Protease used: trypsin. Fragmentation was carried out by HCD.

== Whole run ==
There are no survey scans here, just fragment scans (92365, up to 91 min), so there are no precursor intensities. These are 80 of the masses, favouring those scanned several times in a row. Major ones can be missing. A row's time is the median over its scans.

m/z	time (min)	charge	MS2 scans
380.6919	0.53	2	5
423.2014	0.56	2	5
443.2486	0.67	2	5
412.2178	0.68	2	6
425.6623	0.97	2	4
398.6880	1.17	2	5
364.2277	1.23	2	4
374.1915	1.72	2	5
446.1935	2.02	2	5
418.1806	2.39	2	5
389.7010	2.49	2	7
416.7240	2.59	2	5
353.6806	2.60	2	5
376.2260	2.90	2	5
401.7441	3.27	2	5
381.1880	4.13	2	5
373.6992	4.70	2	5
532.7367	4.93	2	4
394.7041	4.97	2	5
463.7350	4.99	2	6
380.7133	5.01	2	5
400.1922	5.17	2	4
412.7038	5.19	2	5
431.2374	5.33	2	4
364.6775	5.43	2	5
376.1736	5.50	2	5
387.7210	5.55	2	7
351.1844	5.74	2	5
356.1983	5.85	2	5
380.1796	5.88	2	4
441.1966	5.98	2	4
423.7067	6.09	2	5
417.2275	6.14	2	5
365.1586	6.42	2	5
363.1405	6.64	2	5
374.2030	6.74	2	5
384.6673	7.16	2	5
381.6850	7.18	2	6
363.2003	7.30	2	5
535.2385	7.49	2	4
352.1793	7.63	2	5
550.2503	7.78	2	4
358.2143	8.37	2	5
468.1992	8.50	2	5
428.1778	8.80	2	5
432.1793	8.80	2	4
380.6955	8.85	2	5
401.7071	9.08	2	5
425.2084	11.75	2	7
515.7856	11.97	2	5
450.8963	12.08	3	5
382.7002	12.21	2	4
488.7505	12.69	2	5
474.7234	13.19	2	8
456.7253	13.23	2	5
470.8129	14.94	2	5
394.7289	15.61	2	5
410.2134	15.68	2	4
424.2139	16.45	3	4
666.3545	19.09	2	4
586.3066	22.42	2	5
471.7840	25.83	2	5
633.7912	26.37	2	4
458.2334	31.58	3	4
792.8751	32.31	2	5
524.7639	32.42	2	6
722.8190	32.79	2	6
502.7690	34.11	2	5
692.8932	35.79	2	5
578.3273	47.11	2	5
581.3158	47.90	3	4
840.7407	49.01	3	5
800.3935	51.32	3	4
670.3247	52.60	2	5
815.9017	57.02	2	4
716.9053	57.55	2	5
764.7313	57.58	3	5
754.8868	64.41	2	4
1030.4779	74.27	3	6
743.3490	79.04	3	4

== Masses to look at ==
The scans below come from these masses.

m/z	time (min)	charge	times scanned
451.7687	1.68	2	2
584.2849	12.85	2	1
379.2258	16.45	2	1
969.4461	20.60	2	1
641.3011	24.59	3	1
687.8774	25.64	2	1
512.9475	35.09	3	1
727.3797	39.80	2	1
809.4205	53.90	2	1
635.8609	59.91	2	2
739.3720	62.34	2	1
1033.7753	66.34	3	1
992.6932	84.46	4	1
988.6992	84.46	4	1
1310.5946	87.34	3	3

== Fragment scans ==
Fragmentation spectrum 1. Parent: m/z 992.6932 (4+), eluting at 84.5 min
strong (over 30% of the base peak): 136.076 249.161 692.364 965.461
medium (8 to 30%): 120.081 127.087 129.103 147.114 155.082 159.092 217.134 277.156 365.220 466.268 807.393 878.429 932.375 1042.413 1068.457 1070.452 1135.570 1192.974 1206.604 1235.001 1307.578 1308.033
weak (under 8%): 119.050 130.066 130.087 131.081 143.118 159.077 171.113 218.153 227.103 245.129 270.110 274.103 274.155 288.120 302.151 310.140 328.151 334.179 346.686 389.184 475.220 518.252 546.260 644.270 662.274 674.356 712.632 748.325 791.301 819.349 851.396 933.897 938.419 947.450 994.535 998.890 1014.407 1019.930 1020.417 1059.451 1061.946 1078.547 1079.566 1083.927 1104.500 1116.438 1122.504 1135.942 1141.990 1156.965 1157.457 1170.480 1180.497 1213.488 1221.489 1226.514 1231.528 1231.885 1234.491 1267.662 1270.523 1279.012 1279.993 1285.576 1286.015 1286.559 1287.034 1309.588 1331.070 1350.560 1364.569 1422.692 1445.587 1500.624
Candidates, best first: {"YLGPFSGESPSYLTGEFPGDYGWDTAGLSADPETFAK plus a potassium ion in place of a proton (+37.956 Da), site not determined": "90%"}
Ions assigned: 120.081 = imm(F); 127.087 = internal GP-CO; 129.103 = y(1)-H2O; 130.087 = y(1)-NH3; 131.081 = internal TG-CO; 136.076 = imm(Y); 143.118 = internal LG-CO; 147.114 = y(1); 155.082 = internal GP; 159.077 = internal TG; 159.092 = imm(W); 171.113 = internal LG; 217.134 = internal PF-CO; 218.153 = y(2); 227.103 = internal PE; 245.129 = internal PF; 249.161 = a(2); 270.110 = internal TGE-H2O; 274.103 = internal SGE; 277.156 = b(2); 288.120 = internal TGE; 302.151 = internal GPF; 310.140 = internal PET-H2O; 328.151 = internal PET; 334.179 = b(3); 346.686 = y(6)++; 365.220 = y(3); 389.184 = internal GPFS; 466.268 = y(4); 475.220 = internal PETF; 546.260 = internal PETFA; 674.356 = y(6)-H2O; 692.364 = y(6); 807.393 = y(7); 851.396 = b(8); 878.429 = y(8); 947.450 = y(9)-H2O; 965.461 = y(9); 1019.930 = y(19)++; 1059.451 = y(20)-H2O++; 1068.457 = y(20)++; 1078.547 = y(10); 1104.500 = b(11)-H2O; 1135.570 = y(11); 1141.990 = y(21)++; 1206.604 = y(12); 1226.514 = y(23)-NH3++; 1285.576 = b(12); 1422.692 = y(14)

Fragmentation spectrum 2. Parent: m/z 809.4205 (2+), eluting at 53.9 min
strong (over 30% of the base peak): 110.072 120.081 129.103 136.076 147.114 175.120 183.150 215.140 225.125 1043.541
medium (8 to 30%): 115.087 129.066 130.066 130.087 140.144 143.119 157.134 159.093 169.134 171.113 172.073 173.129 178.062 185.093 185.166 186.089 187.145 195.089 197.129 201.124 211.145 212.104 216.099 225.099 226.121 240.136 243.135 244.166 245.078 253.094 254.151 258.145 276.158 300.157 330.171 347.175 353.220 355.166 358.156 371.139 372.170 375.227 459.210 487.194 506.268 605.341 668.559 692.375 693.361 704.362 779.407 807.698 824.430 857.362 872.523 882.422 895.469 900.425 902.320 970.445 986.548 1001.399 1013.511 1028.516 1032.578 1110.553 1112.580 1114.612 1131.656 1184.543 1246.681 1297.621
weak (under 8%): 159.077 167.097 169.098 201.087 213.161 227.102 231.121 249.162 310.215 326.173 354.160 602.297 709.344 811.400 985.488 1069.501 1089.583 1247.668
Candidates, best first: {"FSHDVNSLLVMVEK": "99%"}
Ions assigned: 110.072 = imm(H); 120.081 = imm(F); 129.103 = y(1)-H2O; 130.087 = y(1)-NH3; 147.114 = y(1); 258.145 = y(2)-H2O; 276.158 = y(2); 354.160 = b(3)-H2O; 372.170 = b(3); 375.227 = y(3); 487.194 = b(4); 506.268 = y(4); 605.341 = y(5); 692.375 = y(12)++; 882.422 = b(8)-H2O; 900.425 = b(8); 1013.511 = b(9); 1032.578 = y(9); 1112.580 = b(10); 1114.612 = y(10)-NH3; 1131.656 = y(10); 1246.681 = y(11)
Likely also present: TLDEIPLEAETVER (2+), giving 175.120 = y(1); 215.140 = b(2); 330.171 = b(3); 459.210 = b(4); 704.362 = y(6); 1043.541 = y(9)

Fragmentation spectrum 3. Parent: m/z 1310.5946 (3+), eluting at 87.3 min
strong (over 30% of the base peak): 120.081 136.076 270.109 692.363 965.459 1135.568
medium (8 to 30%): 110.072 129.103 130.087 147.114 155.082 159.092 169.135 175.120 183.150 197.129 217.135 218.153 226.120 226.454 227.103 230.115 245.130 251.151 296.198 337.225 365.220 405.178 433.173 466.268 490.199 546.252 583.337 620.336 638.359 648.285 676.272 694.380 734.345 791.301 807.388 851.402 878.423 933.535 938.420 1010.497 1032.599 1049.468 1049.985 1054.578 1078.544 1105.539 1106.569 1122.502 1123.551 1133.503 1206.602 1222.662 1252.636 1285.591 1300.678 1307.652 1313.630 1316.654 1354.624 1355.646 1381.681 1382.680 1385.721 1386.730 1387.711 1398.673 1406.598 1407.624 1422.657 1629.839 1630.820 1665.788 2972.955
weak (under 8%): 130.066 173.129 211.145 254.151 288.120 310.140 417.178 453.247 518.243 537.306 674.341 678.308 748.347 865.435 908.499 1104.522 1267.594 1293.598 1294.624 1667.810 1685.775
Relative to scan 1, the neutral mass is about 37.98 Da lighter. Recurring here: scan 1's y(4), y(6), y(7), y(8), y(9), y(10), y(11) and y(12). Moved by the same mass, divided by the ion's charge: that scan's y(20)++ to 1049.468.
Candidates, best first: {"YLGPFSGESPSYLTGEFPGDYGWDTAGLSADPETFAK": "99%"}
Ions assigned: 120.081 = imm(F); 129.103 = y(1)-H2O; 130.087 = y(1)-NH3; 136.076 = imm(Y); 147.114 = y(1); 155.082 = internal GP; 159.092 = imm(W); 217.135 = internal PF-CO; 218.153 = y(2); 227.103 = internal PE; 230.115 = internal TAG; 245.130 = internal PF; 270.109 = internal PGD; 288.120 = internal TGE; 365.220 = y(3); 417.178 = internal FPGD; 433.173 = internal PGDY; 466.268 = y(4); 674.341 = y(6)-H2O; 676.272 = internal PGDYGW; 692.363 = y(6); 807.388 = y(7); 851.402 = b(8); 878.423 = y(8); 938.420 = b(9); 965.459 = y(9); 1049.468 = y(20)++; 1078.544 = y(10); 1122.502 = b(11); 1135.568 = y(11); 1206.602 = y(12); 1285.591 = b(12); 1307.652 = y(13); 1398.673 = b(13); 1422.657 = y(14); 1665.788 = y(16); 1685.775 = b(16)

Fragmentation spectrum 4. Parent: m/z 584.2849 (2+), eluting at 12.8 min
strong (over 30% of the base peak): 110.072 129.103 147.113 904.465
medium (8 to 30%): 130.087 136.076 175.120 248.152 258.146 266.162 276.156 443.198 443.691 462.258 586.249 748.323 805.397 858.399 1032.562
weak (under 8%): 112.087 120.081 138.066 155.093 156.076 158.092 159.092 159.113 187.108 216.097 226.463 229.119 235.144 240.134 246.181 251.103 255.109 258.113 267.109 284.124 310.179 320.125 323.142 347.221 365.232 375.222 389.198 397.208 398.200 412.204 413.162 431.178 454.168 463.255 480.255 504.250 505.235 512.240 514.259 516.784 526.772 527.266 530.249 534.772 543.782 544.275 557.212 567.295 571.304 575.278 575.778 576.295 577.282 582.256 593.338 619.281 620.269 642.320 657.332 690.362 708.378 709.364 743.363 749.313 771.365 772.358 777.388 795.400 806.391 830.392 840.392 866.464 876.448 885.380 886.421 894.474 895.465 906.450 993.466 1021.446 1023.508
Candidates, best first: {"DRLEQESYK": "99%"}
Ions assigned: 112.087 = imm(R-NH3); 129.103 = y(1)-H2O; 130.087 = y(1)-NH3; 136.076 = imm(Y); 147.113 = y(1); 255.109 = b(2)-NH3; 310.179 = y(2); 397.208 = y(3); 514.259 = b(4); 526.772 = y(8)++; 575.278 = parent-H2O++; 575.778 = parent-NH3++; 642.320 = b(5); 743.363 = a(6); 771.365 = b(6); 840.392 = b(7)-H2O; 858.399 = b(7); 993.466 = a(8); 1021.446 = b(8)

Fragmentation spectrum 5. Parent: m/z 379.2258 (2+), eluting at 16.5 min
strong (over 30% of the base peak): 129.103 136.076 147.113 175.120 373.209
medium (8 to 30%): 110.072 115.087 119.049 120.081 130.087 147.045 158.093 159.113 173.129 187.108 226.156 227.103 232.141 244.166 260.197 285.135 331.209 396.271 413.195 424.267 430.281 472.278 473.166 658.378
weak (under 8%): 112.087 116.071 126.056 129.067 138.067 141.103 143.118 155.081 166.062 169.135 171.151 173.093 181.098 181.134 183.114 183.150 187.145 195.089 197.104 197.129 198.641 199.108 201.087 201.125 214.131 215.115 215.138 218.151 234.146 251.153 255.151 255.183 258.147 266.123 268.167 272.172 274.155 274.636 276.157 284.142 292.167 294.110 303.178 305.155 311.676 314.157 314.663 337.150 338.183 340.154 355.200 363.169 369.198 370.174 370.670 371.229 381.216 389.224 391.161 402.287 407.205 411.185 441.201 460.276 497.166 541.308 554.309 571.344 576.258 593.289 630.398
Candidates, best first: {"VSVVPEK": "99%"}
Ions assigned: 129.103 = y(1)-H2O; 130.087 = y(1)-NH3; 147.113 = y(1); 159.113 = a(2); 187.108 = b(2); 258.147 = y(2)-H2O; 268.167 = b(3)-H2O; 276.157 = y(2); 355.200 = y(3)-H2O; 373.209 = y(3); 472.278 = y(4); 571.344 = y(5); 658.378 = y(6)
Likely also present: FHQYQVVGR (3+), giving 175.120 = y(1); 232.141 = y(2); 285.135 = b(2); 331.209 = y(3); 413.195 = b(3); 430.281 = y(4); 576.258 = b(4)

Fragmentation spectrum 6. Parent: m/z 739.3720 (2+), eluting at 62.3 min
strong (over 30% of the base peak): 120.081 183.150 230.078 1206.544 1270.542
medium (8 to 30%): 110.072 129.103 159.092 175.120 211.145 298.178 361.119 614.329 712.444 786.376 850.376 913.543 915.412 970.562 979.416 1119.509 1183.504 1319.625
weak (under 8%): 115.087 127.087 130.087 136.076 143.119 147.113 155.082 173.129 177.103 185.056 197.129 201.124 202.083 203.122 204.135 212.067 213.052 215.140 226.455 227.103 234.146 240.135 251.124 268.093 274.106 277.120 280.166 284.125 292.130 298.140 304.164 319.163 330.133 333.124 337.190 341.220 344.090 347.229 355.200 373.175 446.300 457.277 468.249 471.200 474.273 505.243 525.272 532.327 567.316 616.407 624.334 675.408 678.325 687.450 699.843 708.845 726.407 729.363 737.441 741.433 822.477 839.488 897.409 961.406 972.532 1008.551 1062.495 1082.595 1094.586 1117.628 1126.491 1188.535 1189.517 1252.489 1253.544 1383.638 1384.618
Candidates, best first: {"DNMFGPEAGLVLSK": "99%"}
Ions assigned: 120.081 = imm(F); 129.103 = y(1)-H2O; 130.087 = y(1)-NH3; 147.113 = y(1); 202.083 = a(2); 212.067 = b(2)-H2O; 213.052 = b(2)-NH3; 230.078 = b(2); 234.146 = y(2); 284.125 = internal GPE; 298.140 = internal PEA; 333.124 = a(3); 341.220 = internal AGLV; 344.090 = b(3)-NH3; 347.229 = y(3); 361.119 = b(3); 446.300 = y(4); 457.277 = y(9)++; 468.249 = internal PEAGL; 567.316 = internal PEAGLV; 616.407 = y(6); 687.450 = y(7); 913.543 = y(9); 970.562 = y(10); 1117.628 = y(11)

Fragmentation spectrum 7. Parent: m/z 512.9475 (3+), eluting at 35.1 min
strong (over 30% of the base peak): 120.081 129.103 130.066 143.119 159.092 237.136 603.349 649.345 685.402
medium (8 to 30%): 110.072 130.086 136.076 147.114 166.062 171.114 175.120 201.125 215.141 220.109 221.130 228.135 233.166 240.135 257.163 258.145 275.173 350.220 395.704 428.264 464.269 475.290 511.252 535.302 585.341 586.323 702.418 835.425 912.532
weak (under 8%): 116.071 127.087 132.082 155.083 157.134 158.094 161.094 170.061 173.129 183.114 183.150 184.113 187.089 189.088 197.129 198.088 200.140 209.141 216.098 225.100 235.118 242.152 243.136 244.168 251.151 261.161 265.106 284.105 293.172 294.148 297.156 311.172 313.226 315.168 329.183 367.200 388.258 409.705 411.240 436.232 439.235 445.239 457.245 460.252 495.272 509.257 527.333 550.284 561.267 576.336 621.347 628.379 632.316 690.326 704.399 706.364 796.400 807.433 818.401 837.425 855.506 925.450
Candidates, best first: {"VHINANWVQSIQK": "99%"}
Ions assigned: 110.072 = imm(H); 129.103 = y(1)-H2O; 130.086 = y(1)-NH3; 147.114 = y(1); 159.092 = imm(W); 173.129 = internal SI-CO; 183.114 = internal SI-H2O; 198.088 = internal QS-H2O; 200.140 = internal IN-CO; 201.125 = internal SI; 209.141 = a(2); 216.098 = internal QS; 228.135 = internal IN; 237.136 = b(2); 242.152 = internal IQ; 251.151 = internal HI; 257.163 = y(2)-H2O; 258.145 = y(2)-NH3; 275.173 = y(2); 293.172 = y(5)-H2O++; 297.156 = internal VQS-H2O; 311.172 = internal QSI-H2O; 315.168 = internal VQS; 329.183 = internal QSI; 350.220 = b(3); 388.258 = y(3); 409.705 = b(7)-NH3++; 436.232 = internal HINA; 457.245 = internal QSIQ; 464.269 = b(4); 475.290 = y(4); 535.302 = b(5); 585.341 = y(5)-H2O; 586.323 = y(5)-NH3; 603.349 = y(5); 621.347 = a(6); 632.316 = b(6)-NH3; 649.345 = b(6); 702.418 = y(6); 807.433 = a(7); 818.401 = b(7)-NH3; 835.425 = b(7)

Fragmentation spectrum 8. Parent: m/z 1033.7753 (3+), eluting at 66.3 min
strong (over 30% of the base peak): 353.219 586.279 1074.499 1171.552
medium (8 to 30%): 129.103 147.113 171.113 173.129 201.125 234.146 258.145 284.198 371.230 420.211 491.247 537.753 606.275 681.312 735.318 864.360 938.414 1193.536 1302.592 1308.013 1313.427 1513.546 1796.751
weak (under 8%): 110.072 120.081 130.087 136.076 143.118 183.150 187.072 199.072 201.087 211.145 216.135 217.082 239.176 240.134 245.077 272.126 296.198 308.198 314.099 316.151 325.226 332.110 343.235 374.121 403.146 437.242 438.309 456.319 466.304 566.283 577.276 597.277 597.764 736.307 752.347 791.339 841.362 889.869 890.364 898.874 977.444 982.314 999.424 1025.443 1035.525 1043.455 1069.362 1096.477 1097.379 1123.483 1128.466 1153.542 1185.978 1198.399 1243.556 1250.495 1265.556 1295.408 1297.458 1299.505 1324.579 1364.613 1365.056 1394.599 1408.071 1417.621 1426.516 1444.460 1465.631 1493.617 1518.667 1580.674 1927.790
Candidates, best first: unidentified

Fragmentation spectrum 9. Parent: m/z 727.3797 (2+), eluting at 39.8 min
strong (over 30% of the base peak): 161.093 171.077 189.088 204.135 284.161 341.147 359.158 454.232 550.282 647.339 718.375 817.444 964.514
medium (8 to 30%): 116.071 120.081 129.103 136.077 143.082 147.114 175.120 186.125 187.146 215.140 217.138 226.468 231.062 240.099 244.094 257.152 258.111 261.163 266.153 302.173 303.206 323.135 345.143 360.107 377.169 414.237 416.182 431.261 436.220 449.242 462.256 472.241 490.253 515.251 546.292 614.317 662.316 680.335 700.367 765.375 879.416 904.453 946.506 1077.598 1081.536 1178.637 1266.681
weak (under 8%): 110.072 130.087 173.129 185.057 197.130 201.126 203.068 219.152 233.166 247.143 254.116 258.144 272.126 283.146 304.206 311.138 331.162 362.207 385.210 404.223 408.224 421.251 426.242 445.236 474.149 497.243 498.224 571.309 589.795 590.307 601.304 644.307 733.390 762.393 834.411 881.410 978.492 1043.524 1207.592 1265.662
Candidates, best first: {"STSTLFVATDQVGK": "99%"}
Ions assigned: 120.081 = imm(F); 129.103 = y(1)-H2O; 130.087 = y(1)-NH3; 147.114 = y(1); 161.093 = a(2); 171.077 = b(2)-H2O; 186.125 = y(2)-H2O; 187.146 = internal TL-CO; 189.088 = b(2); 197.130 = internal TL-H2O; 204.135 = y(2); 215.140 = internal TL; 219.152 = internal FV-CO; 233.166 = internal LF-CO; 244.094 = internal DQ; 247.143 = internal FV; 258.111 = b(3)-H2O; 261.163 = internal LF; 284.161 = internal STL-H2O; 302.173 = internal STL; 303.206 = y(3); 345.143 = internal TDQ; 359.158 = b(4)-H2O; 362.207 = internal TLF; 377.169 = b(4); 414.237 = y(4)-NH3; 416.182 = internal ATDQ; 431.261 = y(4); 449.242 = internal STLF; 462.256 = a(5); 472.241 = b(5)-H2O; 490.253 = b(5); 546.292 = y(5); 647.339 = y(6); 700.367 = y(7)-H2O; 718.375 = y(7); 817.444 = y(8); 946.506 = y(9)-H2O; 964.514 = y(9); 1077.598 = y(10); 1178.637 = y(11); 1265.662 = y(12)
Likely also present: DDENVNSQPFMR (2+), giving 175.120 = y(1); 231.062 = b(2); 360.107 = b(3); 474.149 = b(4); 550.282 = y(4); 765.375 = y(6); 879.416 = y(7); 978.492 = y(8)

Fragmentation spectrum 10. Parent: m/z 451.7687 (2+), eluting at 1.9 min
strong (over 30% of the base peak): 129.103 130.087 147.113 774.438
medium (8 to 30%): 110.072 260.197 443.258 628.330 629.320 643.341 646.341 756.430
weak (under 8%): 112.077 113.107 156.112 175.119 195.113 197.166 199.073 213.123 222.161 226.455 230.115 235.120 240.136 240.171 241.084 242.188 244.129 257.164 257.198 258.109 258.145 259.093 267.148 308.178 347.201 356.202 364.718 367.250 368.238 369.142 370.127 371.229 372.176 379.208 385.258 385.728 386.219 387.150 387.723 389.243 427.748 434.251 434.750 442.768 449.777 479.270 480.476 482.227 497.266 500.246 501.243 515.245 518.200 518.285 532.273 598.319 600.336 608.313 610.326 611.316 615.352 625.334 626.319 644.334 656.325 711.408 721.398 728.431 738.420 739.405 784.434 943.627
Candidates, best first: {"KKQEELK": "99%"}
Ions assigned: 129.103 = y(1)-H2O; 130.087 = y(1)-NH3; 147.113 = y(1); 230.115 = internal QE-CO; 240.171 = b(2)-NH3; 241.084 = internal EE-H2O; 242.188 = y(2)-H2O; 257.198 = b(2); 258.109 = internal QE; 259.093 = internal EE; 260.197 = y(2); 367.250 = b(3)-H2O; 369.142 = internal QEE-H2O; 371.229 = y(3)-H2O; 372.176 = internal EEL; 379.208 = y(6)-NH3++; 385.258 = b(3); 387.150 = internal QEE; 387.723 = y(6)++; 389.243 = y(3); 442.768 = parent-H2O++; 443.258 = parent-NH3++; 515.245 = internal KQEE; 518.285 = y(4); 615.352 = a(5); 625.334 = b(5)-H2O; 626.319 = b(5)-NH3; 628.330 = y(5)-H2O; 629.320 = y(5)-NH3; 643.341 = b(5); 646.341 = y(5); 728.431 = a(6); 738.420 = b(6)-H2O; 739.405 = b(6)-NH3; 756.430 = b(6); 774.438 = y(6)

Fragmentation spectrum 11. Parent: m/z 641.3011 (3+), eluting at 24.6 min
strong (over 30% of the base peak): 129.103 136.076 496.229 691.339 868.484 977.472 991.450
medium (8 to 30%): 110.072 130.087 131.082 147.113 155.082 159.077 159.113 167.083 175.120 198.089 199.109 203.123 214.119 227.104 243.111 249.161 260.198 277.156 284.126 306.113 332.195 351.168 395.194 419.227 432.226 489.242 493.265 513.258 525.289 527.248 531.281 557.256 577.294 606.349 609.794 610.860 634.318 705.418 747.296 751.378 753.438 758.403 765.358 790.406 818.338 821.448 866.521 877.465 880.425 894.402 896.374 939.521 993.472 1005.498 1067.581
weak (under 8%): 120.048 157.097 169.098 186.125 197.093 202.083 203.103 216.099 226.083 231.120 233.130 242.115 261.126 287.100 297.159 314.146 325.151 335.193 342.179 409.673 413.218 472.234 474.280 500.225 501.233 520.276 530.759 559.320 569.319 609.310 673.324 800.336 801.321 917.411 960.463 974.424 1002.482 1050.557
Candidates, best first: {"MVGESNEAVGASVGGGTSGQK": "99%"}
Ions assigned: 129.103 = y(1)-H2O; 130.087 = y(1)-NH3; 147.113 = y(1); 198.089 = internal GAS-H2O; 203.123 = a(2); 216.099 = internal GAS; 231.120 = b(2); 332.195 = y(3); 419.227 = y(4); 520.276 = y(5); 577.294 = y(6); 634.318 = y(7); 673.324 = y(8)-H2O; 691.339 = y(8); 747.296 = b(7); 790.406 = y(9); 800.336 = b(8)-H2O; 801.321 = b(8)-NH3; 818.338 = b(8); 917.411 = b(9); 974.424 = b(10); 1005.498 = y(12)
Likely also present: VNQAYVIGTSTK (2+), giving 214.119 = b(2); 335.193 = y(3); 342.179 = b(3); 413.218 = b(4); 493.265 = y(5); 606.349 = y(6); 705.418 = y(7); 868.484 = y(8); 939.521 = y(9); 1067.581 = y(10)

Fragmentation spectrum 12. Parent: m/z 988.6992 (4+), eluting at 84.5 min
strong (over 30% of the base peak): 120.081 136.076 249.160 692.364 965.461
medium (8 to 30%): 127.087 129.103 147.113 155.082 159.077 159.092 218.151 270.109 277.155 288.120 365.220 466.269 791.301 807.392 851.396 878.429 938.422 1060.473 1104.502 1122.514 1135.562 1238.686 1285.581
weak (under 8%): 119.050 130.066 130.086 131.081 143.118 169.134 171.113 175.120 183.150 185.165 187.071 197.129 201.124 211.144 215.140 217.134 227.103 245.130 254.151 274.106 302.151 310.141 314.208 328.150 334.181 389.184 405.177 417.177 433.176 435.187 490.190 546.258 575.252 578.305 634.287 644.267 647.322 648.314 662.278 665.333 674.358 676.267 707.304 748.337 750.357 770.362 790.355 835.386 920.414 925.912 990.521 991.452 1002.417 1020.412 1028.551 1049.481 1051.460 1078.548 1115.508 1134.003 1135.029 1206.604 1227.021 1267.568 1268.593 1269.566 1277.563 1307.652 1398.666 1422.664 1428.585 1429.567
Compared with scan 3, this peptide measures about 22.01 Da heavier. Shared peaks include scan 3's y(6), y(7), y(8), y(9), y(10), y(11), y(12) and y(13). Moved by the same mass, divided by the ion's charge: that scan's y(20)++ to 1060.473.
Candidates, best first: {"YLGPFSGESPSYLTGEFPGDYGWDTAGLSADPETFAK, carrying a sodium ion in place of a proton (+21.982 Da) at an undetermined site": "90%"}
Ions assigned: 120.081 = imm(F); 127.087 = internal GP-CO; 129.103 = y(1)-H2O; 130.086 = y(1)-NH3; 131.081 = internal TG-CO; 136.076 = imm(Y); 143.118 = internal LG-CO; 147.113 = y(1); 155.082 = internal GP; 159.077 = internal TG; 159.092 = imm(W); 171.113 = internal LG; 187.071 = internal GE; 197.129 = internal LT-H2O; 201.124 = y(2)-NH3; 215.140 = internal LT; 217.134 = internal PF-CO; 218.151 = y(2); 227.103 = internal PE; 245.130 = internal PF; 249.160 = a(2); 270.109 = internal TGE-H2O; 274.106 = internal SGE; 277.155 = b(2); 288.120 = internal TGE; 302.151 = internal GPF; 310.141 = internal PET-H2O; 328.150 = internal PET; 334.181 = b(3); 365.220 = y(3); 389.184 = internal GPFS; 435.187 = internal SPSY; 466.269 = y(4); 546.258 = internal PETFA; 578.305 = b(5); 647.322 = b(6)-H2O; 665.333 = b(6); 674.358 = y(6)-H2O; 692.364 = y(6); 807.392 = y(7); 851.396 = b(8); 878.429 = y(8); 920.414 = b(9)-H2O; 938.422 = b(9); 965.461 = y(9); 1051.460 = y(20)-H2O++; 1060.473 = y(20)++; 1078.548 = y(10); 1104.502 = b(11)-H2O; 1122.514 = b(11); 1134.003 = y(21)++; 1135.562 = y(11); 1206.604 = y(12); 1267.568 = b(12)-H2O; 1277.563 = y(24)++; 1285.581 = b(12); 1307.652 = y(13); 1398.666 = b(13)

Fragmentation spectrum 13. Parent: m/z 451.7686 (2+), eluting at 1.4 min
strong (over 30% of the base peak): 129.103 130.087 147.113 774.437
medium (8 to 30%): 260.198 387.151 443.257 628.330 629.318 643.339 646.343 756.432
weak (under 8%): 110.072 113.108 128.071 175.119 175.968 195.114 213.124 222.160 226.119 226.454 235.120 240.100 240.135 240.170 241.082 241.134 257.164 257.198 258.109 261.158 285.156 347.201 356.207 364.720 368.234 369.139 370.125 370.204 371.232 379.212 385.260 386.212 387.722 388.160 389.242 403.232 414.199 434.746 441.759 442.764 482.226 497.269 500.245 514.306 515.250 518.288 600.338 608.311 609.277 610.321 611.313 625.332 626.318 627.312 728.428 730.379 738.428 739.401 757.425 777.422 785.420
Same precursor as scan 10. Recurring here: scan 10's b(6), y(1), y(2), y(3), y(4), y(5), y(6) and y(6)++.
Candidates, best first: {"KKQEELK": "99%"}
Ions assigned: 129.103 = y(1)-H2O; 130.087 = y(1)-NH3; 147.113 = y(1); 240.100 = internal QE-H2O; 240.170 = b(2)-NH3; 257.164 = internal KQ; 257.198 = b(2); 258.109 = internal QE; 260.198 = y(2); 368.234 = b(3)-NH3; 370.204 = b(6)-NH3++; 371.232 = y(3)-H2O; 379.212 = y(6)-NH3++; 385.260 = b(3); 387.151 = internal QEE; 387.722 = y(6)++; 389.242 = y(3); 442.764 = parent-H2O++; 443.257 = parent-NH3++; 497.269 = b(4)-NH3; 514.306 = b(4); 515.250 = internal KQEE; 518.288 = y(4); 625.332 = b(5)-H2O; 626.318 = b(5)-NH3; 628.330 = y(5)-H2O; 629.318 = y(5)-NH3; 643.339 = b(5); 646.343 = y(5); 728.428 = a(6); 738.428 = b(6)-H2O; 739.401 = b(6)-NH3; 756.432 = b(6); 774.437 = y(6)

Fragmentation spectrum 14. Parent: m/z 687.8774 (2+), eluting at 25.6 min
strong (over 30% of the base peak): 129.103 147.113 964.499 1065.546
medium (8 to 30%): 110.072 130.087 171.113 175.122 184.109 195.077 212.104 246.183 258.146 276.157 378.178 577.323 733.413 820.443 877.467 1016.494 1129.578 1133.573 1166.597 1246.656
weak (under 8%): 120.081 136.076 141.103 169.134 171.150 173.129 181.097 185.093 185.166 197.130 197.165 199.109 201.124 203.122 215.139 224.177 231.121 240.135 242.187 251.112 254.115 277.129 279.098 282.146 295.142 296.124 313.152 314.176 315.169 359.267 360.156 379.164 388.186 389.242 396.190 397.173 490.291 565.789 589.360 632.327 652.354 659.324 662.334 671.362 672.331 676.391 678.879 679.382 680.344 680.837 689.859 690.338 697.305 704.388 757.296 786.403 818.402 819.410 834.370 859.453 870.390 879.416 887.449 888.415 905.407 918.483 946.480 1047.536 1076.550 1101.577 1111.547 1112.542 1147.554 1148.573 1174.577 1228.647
Candidates, best first: {"KLGGTVDDTELVK": "99%"}
Ions assigned: 129.103 = y(1)-H2O; 130.087 = y(1)-NH3; 147.113 = y(1); 224.177 = b(2)-H2O; 240.135 = internal GTV-H2O; 242.187 = b(2); 246.183 = y(2); 258.146 = internal GTV; 315.169 = internal GGTV; 359.267 = y(3); 589.360 = y(5); 678.879 = parent-H2O++; 679.382 = parent-H2O++ isotope; 704.388 = y(6); 786.403 = b(8); 819.410 = y(7); 859.453 = a(9); 887.449 = b(9); 918.483 = y(8); 1016.494 = b(10); 1076.550 = y(10); 1101.577 = a(11); 1112.542 = b(11)-NH3; 1129.578 = b(11); 1133.573 = y(11); 1228.647 = b(12); 1246.656 = y(12)

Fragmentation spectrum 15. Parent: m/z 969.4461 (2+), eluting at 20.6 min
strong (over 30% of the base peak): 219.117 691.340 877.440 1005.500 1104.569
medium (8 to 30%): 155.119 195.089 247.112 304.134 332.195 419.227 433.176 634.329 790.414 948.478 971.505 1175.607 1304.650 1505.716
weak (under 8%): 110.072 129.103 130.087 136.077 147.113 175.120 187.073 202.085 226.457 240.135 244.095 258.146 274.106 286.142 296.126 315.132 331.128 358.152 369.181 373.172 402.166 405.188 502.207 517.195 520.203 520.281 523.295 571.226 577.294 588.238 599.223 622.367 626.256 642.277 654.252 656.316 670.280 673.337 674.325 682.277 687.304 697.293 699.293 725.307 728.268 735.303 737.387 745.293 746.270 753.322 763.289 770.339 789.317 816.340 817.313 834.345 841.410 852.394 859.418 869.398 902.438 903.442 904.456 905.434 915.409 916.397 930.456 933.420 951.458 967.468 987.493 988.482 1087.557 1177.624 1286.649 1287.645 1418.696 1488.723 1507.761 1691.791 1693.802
Relative to scan 11, this peptide measures about 16.00 Da heavier. Recurring here: scan 11's y(1), y(3), y(4), y(6), y(8), y(9) and y(12). Shifted by that mass: scan 11's b(2) to 247.112, b(7) to 763.289.
Candidates, best first: {"M[Oxidation]VGESNEAVGASVGGGTSGQK": "99%"}
Ions assigned: 129.103 = y(1)-H2O; 130.087 = y(1)-NH3; 147.113 = y(1); 187.073 = internal GE; 202.085 = internal SN; 219.117 = a(2); 240.135 = b(3)-CH4SO; 244.095 = internal NE; 247.112 = b(2); 258.146 = y(2)-NH3; 274.106 = internal GES; 286.142 = internal VGE; 304.134 = b(3); 315.132 = internal NEA; 331.128 = internal ESN; 332.195 = y(3); 369.181 = b(4)-CH4SO; 373.172 = internal VGES; 402.166 = internal SNEA; 419.227 = y(4); 433.176 = b(4); 577.294 = y(6); 691.340 = y(8); 699.293 = b(7)-CH4SO; 735.303 = a(7); 746.270 = b(7)-NH3; 763.289 = b(7); 770.339 = b(8)-CH4SO; 790.414 = y(9); 817.313 = b(8)-NH3; 869.398 = b(9)-CH4SO; 877.440 = y(10); 948.478 = y(11); 987.493 = y(12)-H2O; 988.482 = y(12)-NH3; 1005.500 = y(12); 1104.569 = y(13); 1175.607 = y(14); 1286.649 = y(15)-H2O; 1287.645 = y(15)-H2O isotope; 1304.650 = y(15); 1418.696 = y(16); 1505.716 = y(17); 1691.791 = y(19)

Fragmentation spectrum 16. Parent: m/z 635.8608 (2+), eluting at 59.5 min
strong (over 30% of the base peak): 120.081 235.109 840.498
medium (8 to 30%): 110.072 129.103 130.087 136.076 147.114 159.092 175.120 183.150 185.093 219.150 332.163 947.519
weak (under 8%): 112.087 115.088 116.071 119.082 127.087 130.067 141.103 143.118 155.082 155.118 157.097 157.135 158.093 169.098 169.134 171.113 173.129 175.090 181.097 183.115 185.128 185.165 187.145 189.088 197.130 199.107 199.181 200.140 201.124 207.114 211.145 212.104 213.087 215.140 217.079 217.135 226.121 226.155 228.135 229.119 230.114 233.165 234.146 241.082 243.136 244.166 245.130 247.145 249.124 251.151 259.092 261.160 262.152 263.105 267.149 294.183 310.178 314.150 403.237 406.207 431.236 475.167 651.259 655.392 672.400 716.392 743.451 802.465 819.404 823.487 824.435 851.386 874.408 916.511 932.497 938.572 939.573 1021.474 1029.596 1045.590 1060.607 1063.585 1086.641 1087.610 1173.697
Candidates, best first: {"SPFVPALAEALR": "99%"}
Ions assigned: 112.087 = imm(R-NH3); 120.081 = imm(F); 157.097 = a(2); 158.093 = y(1)-NH3; 175.120 = y(1); 185.093 = b(2); 314.150 = b(3)-H2O; 332.163 = b(3); 403.237 = a(4); 431.236 = b(4); 655.392 = y(6)-NH3; 672.400 = y(6); 743.451 = y(7); 823.487 = y(8)-NH3; 840.498 = y(8); 939.573 = y(9); 1086.641 = y(10)

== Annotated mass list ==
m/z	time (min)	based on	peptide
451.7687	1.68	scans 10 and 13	KKQEELK
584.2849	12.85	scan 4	DRLEQESYK
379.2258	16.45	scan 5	VSVVPEK
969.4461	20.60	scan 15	M[Oxidation]VGESNEAVGASVGGGTSGQK
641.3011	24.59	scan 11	MVGESNEAVGASVGGGTSGQK
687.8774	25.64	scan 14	KLGGTVDDTELVK
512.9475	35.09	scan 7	VHINANWVQSIQK
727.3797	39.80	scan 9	STSTLFVATDQVGK
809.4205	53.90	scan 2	FSHDVNSLLVMVEK
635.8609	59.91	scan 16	SPFVPALAEALR
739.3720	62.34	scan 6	DNMFGPEAGLVLSK
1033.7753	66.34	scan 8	unknown
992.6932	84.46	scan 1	YLGPFSGESPSYLTGEFPGDYGWDTAGLSADPETFAK plus a potassium ion in place of a proton (+37.956 Da), site not determined
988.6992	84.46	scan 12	YLGPFSGESPSYLTGEFPGDYGWDTAGLSADPETFAK with a sodium ion in place of a proton (+21.982 Da); the site is not settled
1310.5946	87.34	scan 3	YLGPFSGESPSYLTGEFPGDYGWDTAGLSADPETFAK